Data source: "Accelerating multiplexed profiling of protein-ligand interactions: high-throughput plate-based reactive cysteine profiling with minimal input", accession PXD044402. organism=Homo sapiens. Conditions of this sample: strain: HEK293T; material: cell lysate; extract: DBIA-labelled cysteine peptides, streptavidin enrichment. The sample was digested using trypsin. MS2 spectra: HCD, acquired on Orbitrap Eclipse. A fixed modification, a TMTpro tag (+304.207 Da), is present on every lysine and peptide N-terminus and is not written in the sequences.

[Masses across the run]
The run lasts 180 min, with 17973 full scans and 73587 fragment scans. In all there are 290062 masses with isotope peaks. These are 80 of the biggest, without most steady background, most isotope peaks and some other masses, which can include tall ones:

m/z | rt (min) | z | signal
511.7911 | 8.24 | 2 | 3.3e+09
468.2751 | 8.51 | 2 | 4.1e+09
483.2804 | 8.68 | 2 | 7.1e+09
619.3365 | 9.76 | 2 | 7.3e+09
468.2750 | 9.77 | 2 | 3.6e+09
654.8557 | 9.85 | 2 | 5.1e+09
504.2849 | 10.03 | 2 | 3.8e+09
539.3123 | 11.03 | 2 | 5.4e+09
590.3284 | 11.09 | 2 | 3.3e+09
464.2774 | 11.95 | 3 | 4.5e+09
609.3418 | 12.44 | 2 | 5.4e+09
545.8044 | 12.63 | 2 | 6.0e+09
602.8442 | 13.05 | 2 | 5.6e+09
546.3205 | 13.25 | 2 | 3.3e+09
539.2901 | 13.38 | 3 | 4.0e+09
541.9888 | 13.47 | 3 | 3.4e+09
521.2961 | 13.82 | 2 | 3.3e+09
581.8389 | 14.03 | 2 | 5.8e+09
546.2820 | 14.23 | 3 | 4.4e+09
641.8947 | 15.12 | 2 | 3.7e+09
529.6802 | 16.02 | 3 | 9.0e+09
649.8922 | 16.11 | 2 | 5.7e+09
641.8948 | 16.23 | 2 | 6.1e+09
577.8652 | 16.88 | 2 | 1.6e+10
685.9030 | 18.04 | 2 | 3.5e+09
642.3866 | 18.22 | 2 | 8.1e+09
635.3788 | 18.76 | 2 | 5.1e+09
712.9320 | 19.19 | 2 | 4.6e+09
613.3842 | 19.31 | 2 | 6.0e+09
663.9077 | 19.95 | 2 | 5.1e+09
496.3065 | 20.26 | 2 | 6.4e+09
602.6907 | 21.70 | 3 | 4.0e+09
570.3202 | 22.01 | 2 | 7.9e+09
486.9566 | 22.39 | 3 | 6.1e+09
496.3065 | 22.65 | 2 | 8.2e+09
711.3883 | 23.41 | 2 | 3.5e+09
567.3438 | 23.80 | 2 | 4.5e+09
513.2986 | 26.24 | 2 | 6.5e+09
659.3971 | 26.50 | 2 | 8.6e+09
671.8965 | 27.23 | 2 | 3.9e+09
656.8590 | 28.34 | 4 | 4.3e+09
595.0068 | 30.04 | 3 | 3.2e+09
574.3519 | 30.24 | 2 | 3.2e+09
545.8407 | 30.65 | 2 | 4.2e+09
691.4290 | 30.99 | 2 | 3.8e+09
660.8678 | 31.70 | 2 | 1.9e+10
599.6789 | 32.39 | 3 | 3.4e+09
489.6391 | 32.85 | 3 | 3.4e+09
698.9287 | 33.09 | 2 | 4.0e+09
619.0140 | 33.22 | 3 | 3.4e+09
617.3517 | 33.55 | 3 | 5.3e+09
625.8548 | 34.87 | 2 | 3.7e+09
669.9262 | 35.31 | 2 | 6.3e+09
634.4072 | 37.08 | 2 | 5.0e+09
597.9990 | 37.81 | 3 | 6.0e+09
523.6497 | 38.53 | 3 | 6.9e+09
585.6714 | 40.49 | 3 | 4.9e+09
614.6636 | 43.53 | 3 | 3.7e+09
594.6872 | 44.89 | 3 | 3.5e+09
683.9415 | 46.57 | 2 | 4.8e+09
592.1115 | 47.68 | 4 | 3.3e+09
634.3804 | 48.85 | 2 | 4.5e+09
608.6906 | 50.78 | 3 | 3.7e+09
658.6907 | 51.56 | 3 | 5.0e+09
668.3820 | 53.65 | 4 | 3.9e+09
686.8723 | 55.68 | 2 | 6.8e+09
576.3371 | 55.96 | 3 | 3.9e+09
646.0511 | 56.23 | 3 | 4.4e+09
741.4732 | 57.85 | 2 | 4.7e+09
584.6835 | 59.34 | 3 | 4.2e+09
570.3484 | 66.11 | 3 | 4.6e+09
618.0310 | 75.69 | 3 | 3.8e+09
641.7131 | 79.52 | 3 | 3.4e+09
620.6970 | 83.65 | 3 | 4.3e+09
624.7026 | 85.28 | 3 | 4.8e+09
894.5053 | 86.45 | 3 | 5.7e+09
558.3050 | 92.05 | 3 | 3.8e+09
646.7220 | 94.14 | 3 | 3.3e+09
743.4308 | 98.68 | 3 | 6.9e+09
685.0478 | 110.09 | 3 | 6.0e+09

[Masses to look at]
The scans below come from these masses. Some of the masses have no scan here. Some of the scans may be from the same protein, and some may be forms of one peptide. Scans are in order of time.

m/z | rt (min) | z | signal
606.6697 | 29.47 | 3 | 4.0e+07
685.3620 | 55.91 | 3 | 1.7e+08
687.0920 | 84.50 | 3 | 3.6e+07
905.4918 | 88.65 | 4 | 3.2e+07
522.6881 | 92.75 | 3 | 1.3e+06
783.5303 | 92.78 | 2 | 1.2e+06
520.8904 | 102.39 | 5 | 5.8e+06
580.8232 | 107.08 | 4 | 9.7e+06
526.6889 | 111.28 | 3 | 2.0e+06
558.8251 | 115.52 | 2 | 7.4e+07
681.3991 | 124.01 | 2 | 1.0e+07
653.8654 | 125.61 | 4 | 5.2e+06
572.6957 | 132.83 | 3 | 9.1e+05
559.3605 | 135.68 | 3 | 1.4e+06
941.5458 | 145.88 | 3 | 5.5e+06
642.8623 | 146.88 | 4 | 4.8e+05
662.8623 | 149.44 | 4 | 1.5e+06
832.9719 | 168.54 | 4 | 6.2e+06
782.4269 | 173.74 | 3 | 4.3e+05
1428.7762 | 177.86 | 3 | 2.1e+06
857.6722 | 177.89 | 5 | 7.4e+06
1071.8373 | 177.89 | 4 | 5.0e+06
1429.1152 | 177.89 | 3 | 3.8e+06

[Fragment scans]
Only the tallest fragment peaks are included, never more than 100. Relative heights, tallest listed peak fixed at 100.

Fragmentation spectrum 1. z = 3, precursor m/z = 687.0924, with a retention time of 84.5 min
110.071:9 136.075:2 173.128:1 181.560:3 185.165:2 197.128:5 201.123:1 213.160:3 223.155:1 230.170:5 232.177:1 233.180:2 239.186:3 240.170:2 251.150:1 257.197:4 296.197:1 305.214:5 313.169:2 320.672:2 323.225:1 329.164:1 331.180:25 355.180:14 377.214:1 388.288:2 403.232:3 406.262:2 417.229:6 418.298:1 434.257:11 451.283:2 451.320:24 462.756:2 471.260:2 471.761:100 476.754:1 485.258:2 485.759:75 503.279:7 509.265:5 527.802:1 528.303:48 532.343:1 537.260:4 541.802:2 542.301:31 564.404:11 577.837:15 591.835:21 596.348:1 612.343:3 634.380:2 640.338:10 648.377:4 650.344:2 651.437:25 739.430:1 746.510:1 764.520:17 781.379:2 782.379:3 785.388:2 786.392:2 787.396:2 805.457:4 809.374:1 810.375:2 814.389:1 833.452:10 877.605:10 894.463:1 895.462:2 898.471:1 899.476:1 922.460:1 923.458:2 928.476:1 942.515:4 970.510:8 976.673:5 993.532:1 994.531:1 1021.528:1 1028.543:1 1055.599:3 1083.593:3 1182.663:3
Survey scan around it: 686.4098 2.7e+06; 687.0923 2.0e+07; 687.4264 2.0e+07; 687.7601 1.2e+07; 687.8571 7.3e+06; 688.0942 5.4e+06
Possible peptides:
1. Q(+0.98)STTFRRLLISK, probability 30%
Annotated peaks: 651.44: y3, 451.32: y1, 591.84: b7^2, 764.52: y4, 434.26: b1, 877.61: y5, 503.28: b2-H2O, 305.21: cleaved tag, 648.38: b8^2, 1182.66: b7, 406.26: a1, 746.51: y4-H2O

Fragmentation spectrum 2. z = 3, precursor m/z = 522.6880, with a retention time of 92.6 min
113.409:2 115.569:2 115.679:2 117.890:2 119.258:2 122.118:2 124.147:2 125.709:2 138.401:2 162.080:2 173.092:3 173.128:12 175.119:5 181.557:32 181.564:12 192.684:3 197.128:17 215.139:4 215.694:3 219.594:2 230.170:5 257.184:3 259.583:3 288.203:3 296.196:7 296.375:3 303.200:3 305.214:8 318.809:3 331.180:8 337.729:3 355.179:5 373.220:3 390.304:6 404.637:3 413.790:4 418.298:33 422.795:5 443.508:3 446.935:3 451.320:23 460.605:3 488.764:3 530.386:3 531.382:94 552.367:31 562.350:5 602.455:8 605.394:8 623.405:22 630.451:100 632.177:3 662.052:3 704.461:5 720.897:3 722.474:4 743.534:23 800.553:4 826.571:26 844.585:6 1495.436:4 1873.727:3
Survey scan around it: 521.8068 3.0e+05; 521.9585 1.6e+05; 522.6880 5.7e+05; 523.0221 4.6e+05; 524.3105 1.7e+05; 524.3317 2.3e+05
Possible peptides:
1. LLVITVATK, probability 85%
2. LLVLTVATK, probability 10%
Annotated peaks (first sequence): 630.45: b3, 531.38: b2, 418.30: b1, 552.37: y2, 826.57: b5-H2O, 743.53: b4, 451.32: y1, 623.41: y3, 197.13: internal-IT-H2O, 605.39: y3-H2O, 305.21: cleaved tag, 602.46: a3, 390.30: a1, 844.59: b5, 704.46: y4-H2O, 215.14: internal-IT, 722.47: y4, 303.20: y3-H2O^2, 173.09: internal-AT

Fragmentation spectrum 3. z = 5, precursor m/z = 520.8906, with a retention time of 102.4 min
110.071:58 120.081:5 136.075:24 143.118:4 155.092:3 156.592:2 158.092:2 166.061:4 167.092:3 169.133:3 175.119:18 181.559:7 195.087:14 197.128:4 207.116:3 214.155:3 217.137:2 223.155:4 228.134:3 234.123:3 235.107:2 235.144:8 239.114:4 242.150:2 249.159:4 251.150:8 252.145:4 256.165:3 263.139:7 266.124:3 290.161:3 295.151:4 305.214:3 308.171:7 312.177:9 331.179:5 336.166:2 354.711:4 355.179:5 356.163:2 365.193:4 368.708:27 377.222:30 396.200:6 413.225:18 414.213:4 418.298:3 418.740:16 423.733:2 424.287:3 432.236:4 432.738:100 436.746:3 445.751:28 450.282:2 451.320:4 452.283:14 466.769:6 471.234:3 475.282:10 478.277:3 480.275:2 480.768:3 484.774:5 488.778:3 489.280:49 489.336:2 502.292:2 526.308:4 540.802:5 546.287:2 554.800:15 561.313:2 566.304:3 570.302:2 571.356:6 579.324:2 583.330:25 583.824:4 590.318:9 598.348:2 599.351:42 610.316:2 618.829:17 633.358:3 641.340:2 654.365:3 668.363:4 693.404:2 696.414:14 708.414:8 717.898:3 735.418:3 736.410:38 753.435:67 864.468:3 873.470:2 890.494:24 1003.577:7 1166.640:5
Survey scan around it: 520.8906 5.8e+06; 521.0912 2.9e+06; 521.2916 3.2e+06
Possible peptides:
1. FFHQLMAGVVYLHGIGITHR, probability 99%
Annotated peaks: 432.74: b4^2, 753.44: y7, 110.07: Imm-H, 489.28: b5^2, 599.35: b2, 736.41: b3, 377.22: y7^2, 445.75: y8^2, 368.71: b3^2, 583.33: y5, 136.08: Imm-Y, 890.49: y8, 175.12: y1, 413.23: y3, 618.83: b8^2, 554.80: b6^2, 452.28: b1, 696.41: y6, 195.09: internal-HG, 590.32: b7^2, 312.18: y2, 235.14: internal-VY-CO, 708.41: a3, 251.15: internal-LH, 1003.58: y9, 308.17: internal-LHG, 263.14: internal-VY, 396.20: y3-NH3, 571.36: a2, 120.08: Imm-F, 1166.64: y10, 414.21: internal-YLH, 365.19: internal-HGIG, 239.11: internal-TH, 295.15: y2-NH3, 668.36: b9^2, 583.82: y10^2, 223.16: internal-LH-CO, 526.31: y4, 864.47: b4, 228.13: internal-AGV, 471.23: internal-YLHG, 424.29: a1, 633.36: y11^2, 566.30: y5-NH3, 266.12: internal-HQ, 167.09: internal-HG-CO, 480.77: b5-NH3^2, 256.17: internal-GVV, 717.90: b10^2, 735.42: y7-H2O, 436.75: y8-H2O^2, 305.21: cleaved tag, 207.12: y3^2, 214.16: internal-QL-CO, 158.09: y1-NH3, 502.29: y9^2, 873.47: y8-NH3, 423.73: b4-H2O^2, 480.28: b5-H2O^2, 610.32: b8-NH3^2, 242.15: internal-QL, 546.29: b6-NH3^2, 156.59: y2^2

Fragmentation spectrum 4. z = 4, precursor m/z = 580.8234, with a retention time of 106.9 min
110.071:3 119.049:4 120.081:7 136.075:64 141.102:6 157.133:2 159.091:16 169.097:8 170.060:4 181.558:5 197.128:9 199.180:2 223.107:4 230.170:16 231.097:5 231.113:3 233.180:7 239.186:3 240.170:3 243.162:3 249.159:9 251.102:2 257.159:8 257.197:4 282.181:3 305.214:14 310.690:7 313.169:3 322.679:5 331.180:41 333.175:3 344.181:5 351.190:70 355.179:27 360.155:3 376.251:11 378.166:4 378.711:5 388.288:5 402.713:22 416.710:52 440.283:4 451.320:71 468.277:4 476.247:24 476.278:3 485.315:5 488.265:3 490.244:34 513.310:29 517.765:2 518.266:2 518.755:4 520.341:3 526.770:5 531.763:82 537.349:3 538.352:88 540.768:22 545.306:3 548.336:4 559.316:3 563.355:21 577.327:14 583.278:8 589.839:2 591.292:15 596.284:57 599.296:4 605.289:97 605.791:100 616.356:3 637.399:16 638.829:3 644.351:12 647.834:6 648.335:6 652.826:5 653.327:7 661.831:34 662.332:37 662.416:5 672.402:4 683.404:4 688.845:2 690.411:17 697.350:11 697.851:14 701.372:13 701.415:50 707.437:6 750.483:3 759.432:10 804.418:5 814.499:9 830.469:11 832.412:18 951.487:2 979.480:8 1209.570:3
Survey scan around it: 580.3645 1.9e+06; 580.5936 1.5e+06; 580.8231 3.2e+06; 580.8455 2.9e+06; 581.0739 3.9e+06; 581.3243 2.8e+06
Possible peptides:
1. AHMGMFTELAILYSK, probability 99%
Annotated peaks: 605.79: b8^2+i, 605.29: b8^2, 538.35: y2, 531.76: b7-H2O^2, 451.32: y1, 351.19: b4^2, 136.08: Imm-Y, 596.28: b8-H2O^2, 416.71: b5^2, 701.42: y3, 662.33: b9^2+i, 490.24: b6^2, 661.83: b9^2, 513.31: b2, 540.77: b7^2, 832.41: b5, 305.21: cleaved tag, 697.85: b10^2+i, 701.37: b4, 644.35: b3, 376.25: b1, 697.35: b10^2, 814.50: y4, 257.16: b2^2, 979.48: b6, 653.33: b9-H2O^2+i, 120.08: Imm-F, 322.68: b3^2, 652.83: b9-H2O^2, 231.10: internal-TE, 804.42: a5, 344.18: internal-TEL, 485.32: a2, 223.11: internal-YS-CO, 378.17: internal-FTE, 683.40: y3-H2O, 110.07: Imm-H, 520.34: y2-H2O, 1209.57: b8, 360.16: internal-FTE-H2O, 616.36: a3, 251.10: internal-YS, 951.49: a6

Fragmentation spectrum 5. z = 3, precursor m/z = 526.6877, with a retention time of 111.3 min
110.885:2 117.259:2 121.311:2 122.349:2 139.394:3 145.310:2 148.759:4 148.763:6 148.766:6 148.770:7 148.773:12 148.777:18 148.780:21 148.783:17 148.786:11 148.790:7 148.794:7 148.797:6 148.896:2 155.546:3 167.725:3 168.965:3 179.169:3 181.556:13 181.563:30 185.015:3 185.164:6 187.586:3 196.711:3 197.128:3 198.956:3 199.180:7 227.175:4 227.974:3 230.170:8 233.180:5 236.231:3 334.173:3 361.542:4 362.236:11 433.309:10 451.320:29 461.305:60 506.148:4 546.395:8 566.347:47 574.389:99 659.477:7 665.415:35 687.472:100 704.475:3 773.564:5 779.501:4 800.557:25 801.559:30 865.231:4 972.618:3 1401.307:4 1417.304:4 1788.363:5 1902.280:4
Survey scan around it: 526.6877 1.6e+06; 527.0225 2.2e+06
Possible peptides:
1. GVILLIVDK, probability 99%
Annotated peaks: 687.47: b4, 574.39: b3, 461.31: b2, 566.35: y2, 665.42: y3, 451.32: y1, 800.56: b5, 362.24: b1, 433.31: a2, 546.40: a3, 199.18: internal-IL-CO, 659.48: a4, 227.18: internal-IL

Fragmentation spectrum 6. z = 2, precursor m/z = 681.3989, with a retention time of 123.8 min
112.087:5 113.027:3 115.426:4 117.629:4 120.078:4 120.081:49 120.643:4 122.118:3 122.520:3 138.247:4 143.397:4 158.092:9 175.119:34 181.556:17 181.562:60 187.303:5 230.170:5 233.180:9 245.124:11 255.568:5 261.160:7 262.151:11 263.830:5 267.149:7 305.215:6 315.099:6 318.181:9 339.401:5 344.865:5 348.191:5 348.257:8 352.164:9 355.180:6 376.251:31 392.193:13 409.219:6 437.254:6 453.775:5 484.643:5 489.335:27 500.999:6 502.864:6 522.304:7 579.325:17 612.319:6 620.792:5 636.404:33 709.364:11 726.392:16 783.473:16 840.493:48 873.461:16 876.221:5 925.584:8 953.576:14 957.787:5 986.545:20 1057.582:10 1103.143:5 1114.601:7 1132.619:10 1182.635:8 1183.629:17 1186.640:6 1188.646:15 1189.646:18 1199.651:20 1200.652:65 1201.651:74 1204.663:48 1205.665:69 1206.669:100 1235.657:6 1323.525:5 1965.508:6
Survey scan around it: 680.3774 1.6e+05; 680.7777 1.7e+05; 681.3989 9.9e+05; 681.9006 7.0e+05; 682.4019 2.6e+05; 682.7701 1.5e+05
Possible peptides:
1. ALFFGLFSR, probability 99%
Annotated peaks: 120.08: Imm-F, 840.49: b5, 175.12: y1, 636.40: b3, 376.25: b1, 489.34: b2, 986.55: y8, 579.33: y5, 783.47: b4, 726.39: y6, 873.46: y7, 953.58: b6, 392.19: y3-NH3, 245.12: y2-NH3, 262.15: y2, 709.36: y6-NH3, 158.09: y1-NH3, 352.16: internal-FFG, 318.18: internal-FGL, 348.26: a1, 925.58: a6, 522.30: y4, 409.22: y3, 305.22: cleaved tag, 348.19: internal-LFS, 112.09: Imm-R-NH3

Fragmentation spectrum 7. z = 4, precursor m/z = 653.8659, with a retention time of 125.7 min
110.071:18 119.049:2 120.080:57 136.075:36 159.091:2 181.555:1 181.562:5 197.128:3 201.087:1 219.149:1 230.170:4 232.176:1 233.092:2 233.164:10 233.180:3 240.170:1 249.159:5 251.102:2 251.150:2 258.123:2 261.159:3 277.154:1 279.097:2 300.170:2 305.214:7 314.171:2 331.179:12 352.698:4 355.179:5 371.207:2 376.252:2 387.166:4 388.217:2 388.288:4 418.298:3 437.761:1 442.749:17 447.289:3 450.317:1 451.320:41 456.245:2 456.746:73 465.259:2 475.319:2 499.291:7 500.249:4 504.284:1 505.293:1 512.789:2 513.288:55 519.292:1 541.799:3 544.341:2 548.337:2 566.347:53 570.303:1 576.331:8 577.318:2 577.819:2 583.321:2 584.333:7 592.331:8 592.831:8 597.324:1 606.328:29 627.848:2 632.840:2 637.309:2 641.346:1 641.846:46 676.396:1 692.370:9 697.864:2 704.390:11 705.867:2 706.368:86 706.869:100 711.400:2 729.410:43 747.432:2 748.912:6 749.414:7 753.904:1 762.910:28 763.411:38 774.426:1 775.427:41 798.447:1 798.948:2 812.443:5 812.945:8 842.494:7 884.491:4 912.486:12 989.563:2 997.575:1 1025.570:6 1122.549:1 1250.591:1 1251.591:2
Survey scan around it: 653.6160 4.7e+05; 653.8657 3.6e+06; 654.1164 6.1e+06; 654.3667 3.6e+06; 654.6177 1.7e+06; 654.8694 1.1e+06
Possible peptides:
1. AAEQAHLWAELVFLYDK, probability 99%
Annotated peaks: 706.87: b10^2+i, 706.37: b10^2, 456.75: b6^2, 120.08: Imm-F, 513.29: b7^2, 566.35: y2, 641.85: b9^2, 729.41: y3, 775.43: b5, 451.32: y1, 763.41: b11^2+i, 136.08: Imm-Y, 606.33: b8^2, 762.91: b11^2, 110.07: Imm-H, 912.49: b6, 704.39: b4, 233.16: internal-FL-CO, 812.95: b12^2+i, 576.33: b3, 305.21: cleaved tag, 842.49: y4, 1025.57: b7, 249.16: internal-LY-CO, 812.44: b12^2, 500.25: internal-LWAE, 387.17: internal-WAE, 884.49: a6, 261.16: internal-FL, 447.29: b2, 376.25: b1, 279.10: internal-YD, 251.10: internal-YD-CO, 251.15: internal-HL, 159.09: Imm-W, 548.34: a3, 747.43: a5, 300.17: internal-LW, 258.12: internal-WA, 989.56: y5, 711.40: y3-H2O, 632.84: b9-H2O^2, 371.21: internal-LWA, 314.17: internal-AEL, 676.40: a4, 997.58: a7, 753.90: b11-H2O^2, 201.09: internal-AE, 597.32: b8-H2O^2, 504.28: b7-H2O^2, 277.15: internal-LY

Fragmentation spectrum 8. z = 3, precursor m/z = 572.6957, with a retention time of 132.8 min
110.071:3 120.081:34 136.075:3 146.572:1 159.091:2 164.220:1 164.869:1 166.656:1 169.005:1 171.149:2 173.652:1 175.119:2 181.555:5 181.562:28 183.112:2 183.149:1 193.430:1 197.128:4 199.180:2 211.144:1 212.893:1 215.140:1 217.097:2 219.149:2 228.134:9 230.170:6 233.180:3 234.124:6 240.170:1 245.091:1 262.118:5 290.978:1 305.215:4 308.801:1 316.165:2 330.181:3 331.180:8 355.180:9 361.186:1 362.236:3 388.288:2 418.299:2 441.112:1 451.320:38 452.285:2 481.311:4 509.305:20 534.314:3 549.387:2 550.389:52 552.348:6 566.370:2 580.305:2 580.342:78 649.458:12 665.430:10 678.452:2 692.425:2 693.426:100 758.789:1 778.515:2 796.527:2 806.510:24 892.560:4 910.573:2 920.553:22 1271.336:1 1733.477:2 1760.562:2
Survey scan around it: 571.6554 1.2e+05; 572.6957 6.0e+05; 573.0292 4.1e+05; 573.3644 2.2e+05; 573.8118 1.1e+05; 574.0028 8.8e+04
Possible peptides:
1. GFALLNFVVK, probability 99%
Annotated peaks: 693.43: b4, 580.34: b3, 550.39: y2, 451.32: y1, 120.08: Imm-F, 806.51: b5, 920.55: b6, 509.31: b2, 649.46: y3, 665.43: a4, 228.13: internal-LN, 234.12: internal-NF-CO, 552.35: a3, 262.12: internal-NF, 305.22: cleaved tag, 892.56: a6, 481.31: a2, 362.24: b1, 796.53: y4, 778.52: y4-H2O, 452.29: y9^3, 910.57: y5, 361.19: internal-NFV

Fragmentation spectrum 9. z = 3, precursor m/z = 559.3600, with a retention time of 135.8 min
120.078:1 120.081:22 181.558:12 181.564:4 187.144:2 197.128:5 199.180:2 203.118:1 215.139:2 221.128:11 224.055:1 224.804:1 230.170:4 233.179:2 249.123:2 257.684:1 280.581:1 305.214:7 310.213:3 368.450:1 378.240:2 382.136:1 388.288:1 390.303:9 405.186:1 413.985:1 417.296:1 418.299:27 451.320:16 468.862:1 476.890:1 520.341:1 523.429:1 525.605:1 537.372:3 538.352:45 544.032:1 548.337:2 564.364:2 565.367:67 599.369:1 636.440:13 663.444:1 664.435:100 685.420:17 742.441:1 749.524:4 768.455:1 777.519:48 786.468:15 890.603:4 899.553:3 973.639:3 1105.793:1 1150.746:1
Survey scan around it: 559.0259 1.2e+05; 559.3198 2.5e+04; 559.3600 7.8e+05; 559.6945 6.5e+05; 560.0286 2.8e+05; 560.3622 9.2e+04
Possible peptides:
1. IFVIITFSK, probability 99%
Annotated peaks: 664.44: b3, 565.37: b2, 777.52: b4, 538.35: y2, 418.30: b1, 120.08: Imm-F, 685.42: y3, 451.32: y1, 786.47: y4, 636.44: a3, 221.13: internal-TF-CO, 390.30: a1, 305.21: cleaved tag, 197.13: internal-IT-H2O, 749.52: a4, 890.60: b5, 537.37: a2, 973.64: b6-H2O, 899.55: y5, 215.14: internal-IT, 249.12: internal-TF, 187.14: internal-IT-CO, 520.34: y2-H2O, 768.46: y4-H2O

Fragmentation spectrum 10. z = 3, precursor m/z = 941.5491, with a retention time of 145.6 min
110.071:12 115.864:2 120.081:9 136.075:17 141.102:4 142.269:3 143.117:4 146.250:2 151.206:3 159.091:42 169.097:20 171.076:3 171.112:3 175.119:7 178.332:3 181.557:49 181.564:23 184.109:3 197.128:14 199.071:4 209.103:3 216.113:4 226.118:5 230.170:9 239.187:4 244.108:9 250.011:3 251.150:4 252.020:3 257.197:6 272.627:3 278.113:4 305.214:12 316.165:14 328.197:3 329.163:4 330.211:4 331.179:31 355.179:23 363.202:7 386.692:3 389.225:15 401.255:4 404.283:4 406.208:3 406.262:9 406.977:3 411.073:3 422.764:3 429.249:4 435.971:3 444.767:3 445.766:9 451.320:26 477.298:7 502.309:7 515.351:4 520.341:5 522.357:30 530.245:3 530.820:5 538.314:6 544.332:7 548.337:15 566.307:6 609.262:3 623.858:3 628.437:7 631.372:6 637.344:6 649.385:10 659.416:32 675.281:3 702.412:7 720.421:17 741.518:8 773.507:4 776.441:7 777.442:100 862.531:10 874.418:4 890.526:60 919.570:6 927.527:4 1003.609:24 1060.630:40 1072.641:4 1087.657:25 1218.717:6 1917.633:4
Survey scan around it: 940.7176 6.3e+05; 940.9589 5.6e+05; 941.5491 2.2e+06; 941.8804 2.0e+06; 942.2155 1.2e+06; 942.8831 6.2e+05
Possible peptides:
1. TAATAGIIGWVYGGIPAFIHAK, probability 99%
Annotated peaks: 777.44: b6, 890.53: b7, 159.09: Imm-W, 1060.63: b9, 659.42: y3, 522.36: y2, 451.32: y1, 1087.66: y7, 1003.61: b8, 169.10: internal-PA, 720.42: b5, 136.08: Imm-Y, 548.34: b3, 316.17: internal-PAF, 305.21: cleaved tag, 110.07: Imm-H, 862.53: a7, 649.39: b4, 120.08: Imm-F, 244.11: internal-GW, 406.26: b1, 477.30: b2, 544.33: y7^2, 702.41: b5-H2O, 637.34: internal-PAFIHA, 919.57: y5, 566.31: internal-PAFIH, 631.37: b4-H2O, 520.34: a3, 251.15: internal-IH, 278.11: internal-YGG, 141.10: internal-PA-CO, 216.11: internal-GW-CO, 330.21: y3^2, 143.12: internal-GI-CO, 429.25: internal-IPAF, 171.11: internal-GI, 209.10: internal-HA

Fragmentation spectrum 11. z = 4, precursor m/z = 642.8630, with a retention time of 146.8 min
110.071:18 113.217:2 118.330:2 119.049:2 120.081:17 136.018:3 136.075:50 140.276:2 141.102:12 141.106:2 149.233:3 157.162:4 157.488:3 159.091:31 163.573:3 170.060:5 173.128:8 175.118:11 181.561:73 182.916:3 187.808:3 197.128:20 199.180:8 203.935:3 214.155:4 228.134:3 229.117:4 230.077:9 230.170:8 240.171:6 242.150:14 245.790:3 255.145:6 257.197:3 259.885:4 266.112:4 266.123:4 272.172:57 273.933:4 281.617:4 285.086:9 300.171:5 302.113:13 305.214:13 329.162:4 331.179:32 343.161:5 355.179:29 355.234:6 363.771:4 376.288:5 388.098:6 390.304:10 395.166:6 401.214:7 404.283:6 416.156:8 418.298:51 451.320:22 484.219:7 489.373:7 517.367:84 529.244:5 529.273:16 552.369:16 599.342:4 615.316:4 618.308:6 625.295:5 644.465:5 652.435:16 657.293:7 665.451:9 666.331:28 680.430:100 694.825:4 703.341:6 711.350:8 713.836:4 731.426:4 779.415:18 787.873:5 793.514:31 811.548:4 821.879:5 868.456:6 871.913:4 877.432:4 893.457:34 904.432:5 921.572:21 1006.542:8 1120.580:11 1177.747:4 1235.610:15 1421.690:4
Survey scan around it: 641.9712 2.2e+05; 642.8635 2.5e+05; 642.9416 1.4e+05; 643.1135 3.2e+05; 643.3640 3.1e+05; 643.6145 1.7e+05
Possible peptides:
1. LVYIQLLWDNINLHQEPR, probability 99%
Annotated peaks: 680.43: b3, 517.37: b2, 272.17: y2, 418.30: b1, 136.08: Imm-Y, 893.46: y7, 793.51: b4, 159.09: Imm-W, 666.33: y5, 921.57: b5, 110.07: Imm-H, 779.42: y6, 529.27: y4, 652.44: a3, 1235.61: y10, 242.15: internal-IQ, 305.21: cleaved tag, 302.11: internal-WD, 175.12: y1, 1120.58: y9, 390.30: a1, 230.08: internal-DN, 711.35: y11^2, 1006.54: y8, 416.16: internal-WDN, 401.21: y3, 489.37: a2, 395.17: internal-HQE, 618.31: y10^2, 255.15: y2-NH3, 355.23: internal-IQL, 529.24: internal-LWDN, 300.17: internal-LW, 343.16: internal-DNI, 1421.69: y11, 214.16: internal-IQ-CO, 266.12: internal-HQ, 228.13: internal-NI

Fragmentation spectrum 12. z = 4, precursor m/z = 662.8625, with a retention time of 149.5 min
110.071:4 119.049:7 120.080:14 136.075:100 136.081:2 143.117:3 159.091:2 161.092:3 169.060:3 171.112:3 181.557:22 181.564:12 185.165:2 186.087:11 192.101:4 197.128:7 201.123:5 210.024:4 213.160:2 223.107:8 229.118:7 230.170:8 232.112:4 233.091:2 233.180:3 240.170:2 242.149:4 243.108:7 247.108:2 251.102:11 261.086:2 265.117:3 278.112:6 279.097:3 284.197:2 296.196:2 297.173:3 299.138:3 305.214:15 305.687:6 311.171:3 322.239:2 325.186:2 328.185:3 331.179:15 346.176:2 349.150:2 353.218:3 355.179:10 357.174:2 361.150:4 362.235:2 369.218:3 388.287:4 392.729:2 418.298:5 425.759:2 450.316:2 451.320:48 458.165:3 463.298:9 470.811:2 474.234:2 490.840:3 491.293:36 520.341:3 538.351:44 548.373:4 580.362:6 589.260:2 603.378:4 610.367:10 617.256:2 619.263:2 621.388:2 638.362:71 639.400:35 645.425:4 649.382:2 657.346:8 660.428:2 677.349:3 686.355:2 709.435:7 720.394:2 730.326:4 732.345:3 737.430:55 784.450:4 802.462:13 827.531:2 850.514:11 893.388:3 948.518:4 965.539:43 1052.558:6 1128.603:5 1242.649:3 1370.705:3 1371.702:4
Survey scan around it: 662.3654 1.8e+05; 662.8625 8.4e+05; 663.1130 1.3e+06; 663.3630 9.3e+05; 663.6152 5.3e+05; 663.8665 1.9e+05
Possible peptides:
1. WFVLDYNAGLLSYYTSK, probability 99%
Annotated peaks: 136.08: Imm-Y, 638.36: b2, 737.43: b3, 451.32: y1, 538.35: y2, 965.54: b5, 491.29: b1, 639.40: y3, 305.21: cleaved tag, 120.08: Imm-F, 802.46: y4, 850.51: b4, 251.10: internal-SY, 186.09: internal-NA, 610.37: a2, 463.30: a1, 223.11: internal-SY-CO, 709.44: a3, 243.11: internal-NAG, 229.12: internal-LD, 278.11: internal-YN, 1052.56: y6, 1128.60: b6, 201.12: internal-LS, 784.45: y4-H2O, 242.15: internal-AGL, 1371.70: b9+i, 1370.71: b9, 171.11: internal-GL, 279.10: internal-DY, 265.12: internal-YT, 143.12: internal-GL-CO, 520.34: y2-H2O, 1242.65: b7, 328.19: internal-VLD, 159.09: Imm-W, 392.73: y4-H2O^2, 233.09: internal-SY-H2O, 247.11: internal-YT-H2O, 349.15: internal-YNA, 213.16: internal-VL, 621.39: y3-H2O, 185.17: internal-VL-CO, 284.20: internal-GLL

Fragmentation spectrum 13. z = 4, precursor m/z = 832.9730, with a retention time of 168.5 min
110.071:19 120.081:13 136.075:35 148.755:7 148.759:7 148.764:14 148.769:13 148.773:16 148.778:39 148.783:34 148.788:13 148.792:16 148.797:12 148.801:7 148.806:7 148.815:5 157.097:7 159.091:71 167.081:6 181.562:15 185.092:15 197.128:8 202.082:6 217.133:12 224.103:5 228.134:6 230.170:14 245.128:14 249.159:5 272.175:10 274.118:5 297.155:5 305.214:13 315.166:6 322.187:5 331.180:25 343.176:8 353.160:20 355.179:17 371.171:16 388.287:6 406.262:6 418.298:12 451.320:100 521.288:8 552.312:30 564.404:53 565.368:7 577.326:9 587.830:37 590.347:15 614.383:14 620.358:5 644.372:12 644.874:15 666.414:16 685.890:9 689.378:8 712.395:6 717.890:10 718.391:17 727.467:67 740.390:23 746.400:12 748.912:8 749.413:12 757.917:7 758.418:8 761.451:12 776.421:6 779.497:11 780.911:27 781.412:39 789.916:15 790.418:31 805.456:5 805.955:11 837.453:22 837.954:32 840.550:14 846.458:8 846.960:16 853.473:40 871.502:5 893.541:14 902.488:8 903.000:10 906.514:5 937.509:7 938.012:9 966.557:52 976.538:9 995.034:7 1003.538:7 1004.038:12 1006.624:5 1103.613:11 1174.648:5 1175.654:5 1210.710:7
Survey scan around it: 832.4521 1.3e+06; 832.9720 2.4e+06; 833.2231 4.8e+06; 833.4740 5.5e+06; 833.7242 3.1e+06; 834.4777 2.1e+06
Possible peptides:
1. TNGYLIHALM(+15.99)GSIISNLPSWIYLK, probability 99%
Annotated peaks: 451.32: y1, 159.09: Imm-W, 727.47: y3, 564.40: y2, 966.56: b6, 853.47: b5, 781.41: b12-H2O^2+i, 587.83: b8^2, 136.08: Imm-Y, 837.95: b13-H2O^2+i, 552.31: b7^2, 780.91: b12-H2O^2, 740.39: b4, 837.45: b13-H2O^2, 353.16: internal-PSW-H2O, 110.07: Imm-H, 371.17: internal-PSW, 789.92: b12^2, 644.87: b9^2+i, 185.09: internal-PS, 840.55: y4, 305.21: cleaved tag, 1004.04: b16^2+i, 644.37: b9^2, 746.40: b11^2, 1103.61: b7, 717.89: b10^2, 903.00: b14^2, 577.33: b3, 938.01: b15-NH3^2, 846.46: b13^2, 1210.71: y7, 937.51: b15-H2O^2, 157.10: internal-PS-CO, 1003.54: b16^2, 406.26: b1, 202.08: internal-SN, 712.40: a4, 228.13: internal-NL, 167.08: internal-PS-H2O, 315.17: internal-ISN, 1175.65: b8+i, 1174.65: b8, 297.16: internal-ISN-H2O, 274.12: internal-SW, 322.19: internal-IHA

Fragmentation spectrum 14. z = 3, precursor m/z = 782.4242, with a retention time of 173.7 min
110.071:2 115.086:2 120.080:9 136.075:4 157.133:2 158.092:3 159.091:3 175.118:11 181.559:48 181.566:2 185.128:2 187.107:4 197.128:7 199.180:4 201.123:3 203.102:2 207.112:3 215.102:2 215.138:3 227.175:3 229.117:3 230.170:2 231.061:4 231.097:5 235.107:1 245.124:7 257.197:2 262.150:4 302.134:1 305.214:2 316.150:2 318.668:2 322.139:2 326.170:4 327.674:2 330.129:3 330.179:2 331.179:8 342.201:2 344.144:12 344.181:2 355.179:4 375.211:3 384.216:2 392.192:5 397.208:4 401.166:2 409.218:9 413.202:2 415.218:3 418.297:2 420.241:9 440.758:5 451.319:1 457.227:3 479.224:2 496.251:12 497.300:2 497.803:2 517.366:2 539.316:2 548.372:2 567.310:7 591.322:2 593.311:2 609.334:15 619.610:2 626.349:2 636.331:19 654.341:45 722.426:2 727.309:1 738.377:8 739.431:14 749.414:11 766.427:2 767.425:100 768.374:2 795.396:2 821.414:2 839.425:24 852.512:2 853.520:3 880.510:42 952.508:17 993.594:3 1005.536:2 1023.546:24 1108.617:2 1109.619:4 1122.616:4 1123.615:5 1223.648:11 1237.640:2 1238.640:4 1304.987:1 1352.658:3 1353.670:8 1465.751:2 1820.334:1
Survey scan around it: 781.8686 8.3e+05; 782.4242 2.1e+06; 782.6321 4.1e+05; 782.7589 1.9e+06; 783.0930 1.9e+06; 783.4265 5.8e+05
Possible peptides:
1. DFSLILDDVAITELSFSR, probability 99%
Annotated peaks: 767.43: b4, 654.34: b3, 880.51: b5, 1023.55: y9, 839.43: y7, 636.33: b3-H2O, 952.51: y8, 609.33: y5, 739.43: a4, 496.25: y4, 344.14: internal-LDD, 749.41: b4-H2O, 1223.65: b8, 175.12: y1, 120.08: Imm-F, 420.24: b1, 409.22: y3, 738.38: y6, 245.12: y2-NH3, 567.31: b2, 197.13: internal-IT-H2O, 392.19: y3-NH3, 231.10: internal-TE, 1123.62: y10+i, 231.06: internal-DD, 199.18: internal-LI-CO, 262.15: y2, 1122.62: y10, 326.17: internal-ITE-H2O, 187.11: internal-DV-CO, 207.11: internal-FS-CO, 227.18: internal-LI, 415.22: internal-AITE, 201.12: internal-SL, 229.12: internal-LD, 457.23: internal-ILDD, 215.14: internal-IT, 158.09: y1-NH3, 330.13: internal-DDV, 1352.66: y12, 993.59: b6, 215.10: internal-DV, 344.18: internal-ITE, 1108.62: b7, 626.35: a3, 157.13: internal-AI-CO, 1237.64: y11, 1465.75: y13, 203.10: internal-TE-CO, 852.51: a5, 1005.54: y9-H2O, 479.22: y4-NH3, 322.14: internal-SFS, 401.17: internal-DDVA, 591.32: y5-H2O, 185.13: internal-AI, 305.21: cleaved tag, 539.32: a2, 821.41: y7-H2O, 342.20: internal-ILD, 235.11: internal-FS

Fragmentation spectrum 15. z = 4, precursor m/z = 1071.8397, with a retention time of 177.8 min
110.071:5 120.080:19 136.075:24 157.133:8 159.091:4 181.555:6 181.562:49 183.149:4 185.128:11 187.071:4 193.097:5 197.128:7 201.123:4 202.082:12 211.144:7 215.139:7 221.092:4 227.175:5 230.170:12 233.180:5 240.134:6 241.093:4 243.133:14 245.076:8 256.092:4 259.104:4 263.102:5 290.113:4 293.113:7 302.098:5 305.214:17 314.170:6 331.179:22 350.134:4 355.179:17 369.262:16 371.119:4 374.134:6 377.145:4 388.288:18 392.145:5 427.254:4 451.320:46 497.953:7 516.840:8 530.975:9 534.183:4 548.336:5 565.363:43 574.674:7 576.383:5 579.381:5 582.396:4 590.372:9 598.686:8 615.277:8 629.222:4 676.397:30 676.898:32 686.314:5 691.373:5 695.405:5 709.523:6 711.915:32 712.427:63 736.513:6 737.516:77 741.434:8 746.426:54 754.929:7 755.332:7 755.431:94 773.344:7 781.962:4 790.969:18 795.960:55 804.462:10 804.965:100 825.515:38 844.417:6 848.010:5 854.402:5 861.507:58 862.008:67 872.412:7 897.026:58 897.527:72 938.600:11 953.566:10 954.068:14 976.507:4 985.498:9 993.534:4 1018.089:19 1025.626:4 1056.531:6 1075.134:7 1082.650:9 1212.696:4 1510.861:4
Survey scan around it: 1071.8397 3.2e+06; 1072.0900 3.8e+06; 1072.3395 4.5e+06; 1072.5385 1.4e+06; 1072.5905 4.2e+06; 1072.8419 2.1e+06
Possible peptides:
1. KPPTFGDASVIALELLNSGYEFDEGSIIFNK, probability 99%
Annotated peaks: 804.97: b10^2, 755.43: b9^2, 737.52: b1, 897.53: b12^2+i, 862.01: b11^2+i, 712.43: y3, 897.03: b12^2, 861.51: b11^2, 795.96: b10-H2O^2, 746.43: b9-H2O^2, 451.32: y1, 565.36: y2, 825.52: y4, 676.90: b7^2+i, 711.92: b8^2, 676.40: b7^2, 136.08: Imm-Y, 1018.09: b14^2, 120.08: Imm-F, 305.21: cleaved tag, 369.26: b1^2, 954.07: b13^2+i, 243.13: internal-LE, 202.08: internal-NS, 185.13: internal-IA, 938.60: y5, 953.57: b13^2, 590.37: b5^2, 1082.65: y7, 245.08: internal-DE, 615.28: internal-PPTFGD, 157.13: internal-IA-CO, 516.84: b4^2, 293.11: internal-YE, 215.14: internal-LE-CO, 709.52: a1, 314.17: internal-ALE, 374.13: internal-EFD-H2O, 548.34: y2-NH3, 193.10: internal-GY-CO, 227.18: internal-LL, 695.41: y3-NH3, 263.10: internal-FD, 392.15: internal-EFD, 302.10: internal-DEG, 221.09: internal-GY, 1025.63: y6, 259.10: internal-NSG, 241.09: internal-NSG-H2O, 201.12: internal-SI, 350.13: internal-GYE, 187.07: internal-DA, 427.25: internal-IALE

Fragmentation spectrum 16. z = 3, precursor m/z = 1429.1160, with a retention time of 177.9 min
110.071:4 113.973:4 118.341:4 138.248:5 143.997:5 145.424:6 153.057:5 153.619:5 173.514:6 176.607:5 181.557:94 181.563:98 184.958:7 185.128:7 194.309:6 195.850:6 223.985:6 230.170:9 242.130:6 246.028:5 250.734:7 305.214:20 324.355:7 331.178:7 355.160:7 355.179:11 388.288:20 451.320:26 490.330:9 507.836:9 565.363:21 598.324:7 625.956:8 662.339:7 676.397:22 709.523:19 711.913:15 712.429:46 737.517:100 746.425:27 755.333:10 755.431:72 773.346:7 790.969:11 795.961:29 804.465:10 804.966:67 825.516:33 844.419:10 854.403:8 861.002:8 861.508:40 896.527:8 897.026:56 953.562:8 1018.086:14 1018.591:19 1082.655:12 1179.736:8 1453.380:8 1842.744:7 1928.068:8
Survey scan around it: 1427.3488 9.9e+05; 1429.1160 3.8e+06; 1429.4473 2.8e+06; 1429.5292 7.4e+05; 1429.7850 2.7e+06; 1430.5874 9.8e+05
Possible peptides:
1. KPPTFGDASVIALELLNSGYEFDEGSIIFNK picked at isotope +1, probability 95%
Annotated peaks: 737.52: b1, 755.43: b9^2, 804.97: b10^2, 897.03: b12^2, 712.43: y3, 861.51: b11^2, 825.52: y4, 795.96: b10-H2O^2, 746.43: b9-H2O^2, 451.32: y1, 676.40: b7^2, 565.36: y2, 305.21: cleaved tag, 709.52: a1, 1018.59: b14^2+i, 711.91: b8^2, 1018.09: b14^2, 1082.66: y7, 507.84: b4-H2O^2, 953.56: b13^2, 1179.74: b5, 185.13: internal-IA

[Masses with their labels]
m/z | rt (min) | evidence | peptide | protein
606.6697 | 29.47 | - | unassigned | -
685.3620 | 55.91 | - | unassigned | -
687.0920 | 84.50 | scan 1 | Q(+0.98)STTFRRLLISK (only a guess) | EIF4G2, if the peptide is right
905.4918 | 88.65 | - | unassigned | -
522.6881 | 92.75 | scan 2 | LLVITVATK | PLOD2 (or a close relative)
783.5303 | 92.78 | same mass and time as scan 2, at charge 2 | LLVITVATK | PLOD2 (or a close relative)
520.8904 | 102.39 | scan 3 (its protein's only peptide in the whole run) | FFHQLMAGVVYLHGIGITHR | CHEK1 (rests on one peptide)
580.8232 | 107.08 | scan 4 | AHMGMFTELAILYSK | CLTC (or a close relative)
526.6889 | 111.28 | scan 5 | GVILLIVDK | EIF4G2
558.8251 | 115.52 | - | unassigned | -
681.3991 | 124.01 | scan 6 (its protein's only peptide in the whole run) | ALFFGLFSR | HSD17B7 (rests on one peptide)
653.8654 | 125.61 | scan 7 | AAEQAHLWAELVFLYDK | CLTC (or a close relative)
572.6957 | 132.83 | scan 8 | GFALLNFVVK | PLOD2
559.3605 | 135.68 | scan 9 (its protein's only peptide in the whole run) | IFVIITFSK | VMP1 (rests on one peptide)
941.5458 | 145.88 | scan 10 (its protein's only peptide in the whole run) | TAATAGIIGWVYGGIPAFIHAK | TIMMDC1 (rests on one peptide)
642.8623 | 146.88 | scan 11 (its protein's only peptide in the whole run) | LVYIQLLWDNINLHQEPR | DENND4C (rests on one peptide)
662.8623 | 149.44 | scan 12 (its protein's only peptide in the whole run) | WFVLDYNAGLLSYYTSK | OSBPL9 (rests on one peptide)
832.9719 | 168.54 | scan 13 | TNGYLIHALM(+15.99)GSIISNLPSWIYLK | HSD17B12
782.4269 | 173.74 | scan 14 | DFSLILDDVAITELSFSR | PHB2
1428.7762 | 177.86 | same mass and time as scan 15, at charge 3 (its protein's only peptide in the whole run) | KPPTFGDASVIALELLNSGYEFDEGSIIFNK | ATP5F1C (rests on one peptide)
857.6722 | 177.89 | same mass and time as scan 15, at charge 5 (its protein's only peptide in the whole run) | KPPTFGDASVIALELLNSGYEFDEGSIIFNK | ATP5F1C (rests on one peptide)
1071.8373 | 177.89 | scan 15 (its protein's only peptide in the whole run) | KPPTFGDASVIALELLNSGYEFDEGSIIFNK | ATP5F1C (rests on one peptide)
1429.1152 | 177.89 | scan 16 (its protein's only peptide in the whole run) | KPPTFGDASVIALELLNSGYEFDEGSIIFNK picked at isotope +1 | ATP5F1C (rests on one peptide)

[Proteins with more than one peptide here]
- Scans 2 and 8: 2 peptides of Procollagen-lysine,2-oxoglutarate 5-dioxygenase 2 (PLOD2, O00469). These scans cover residues 39-47 and 645-654 of its 737 residues. 1 of the peptides could also come from a close relative.
- Scans 4 and 7: 2 peptides of Clathrin heavy chain 1 (CLTC, Q00610). These scans cover residues 1312-1326 and 1351-1367 of its 1675 residues. Each could also come from a close relative.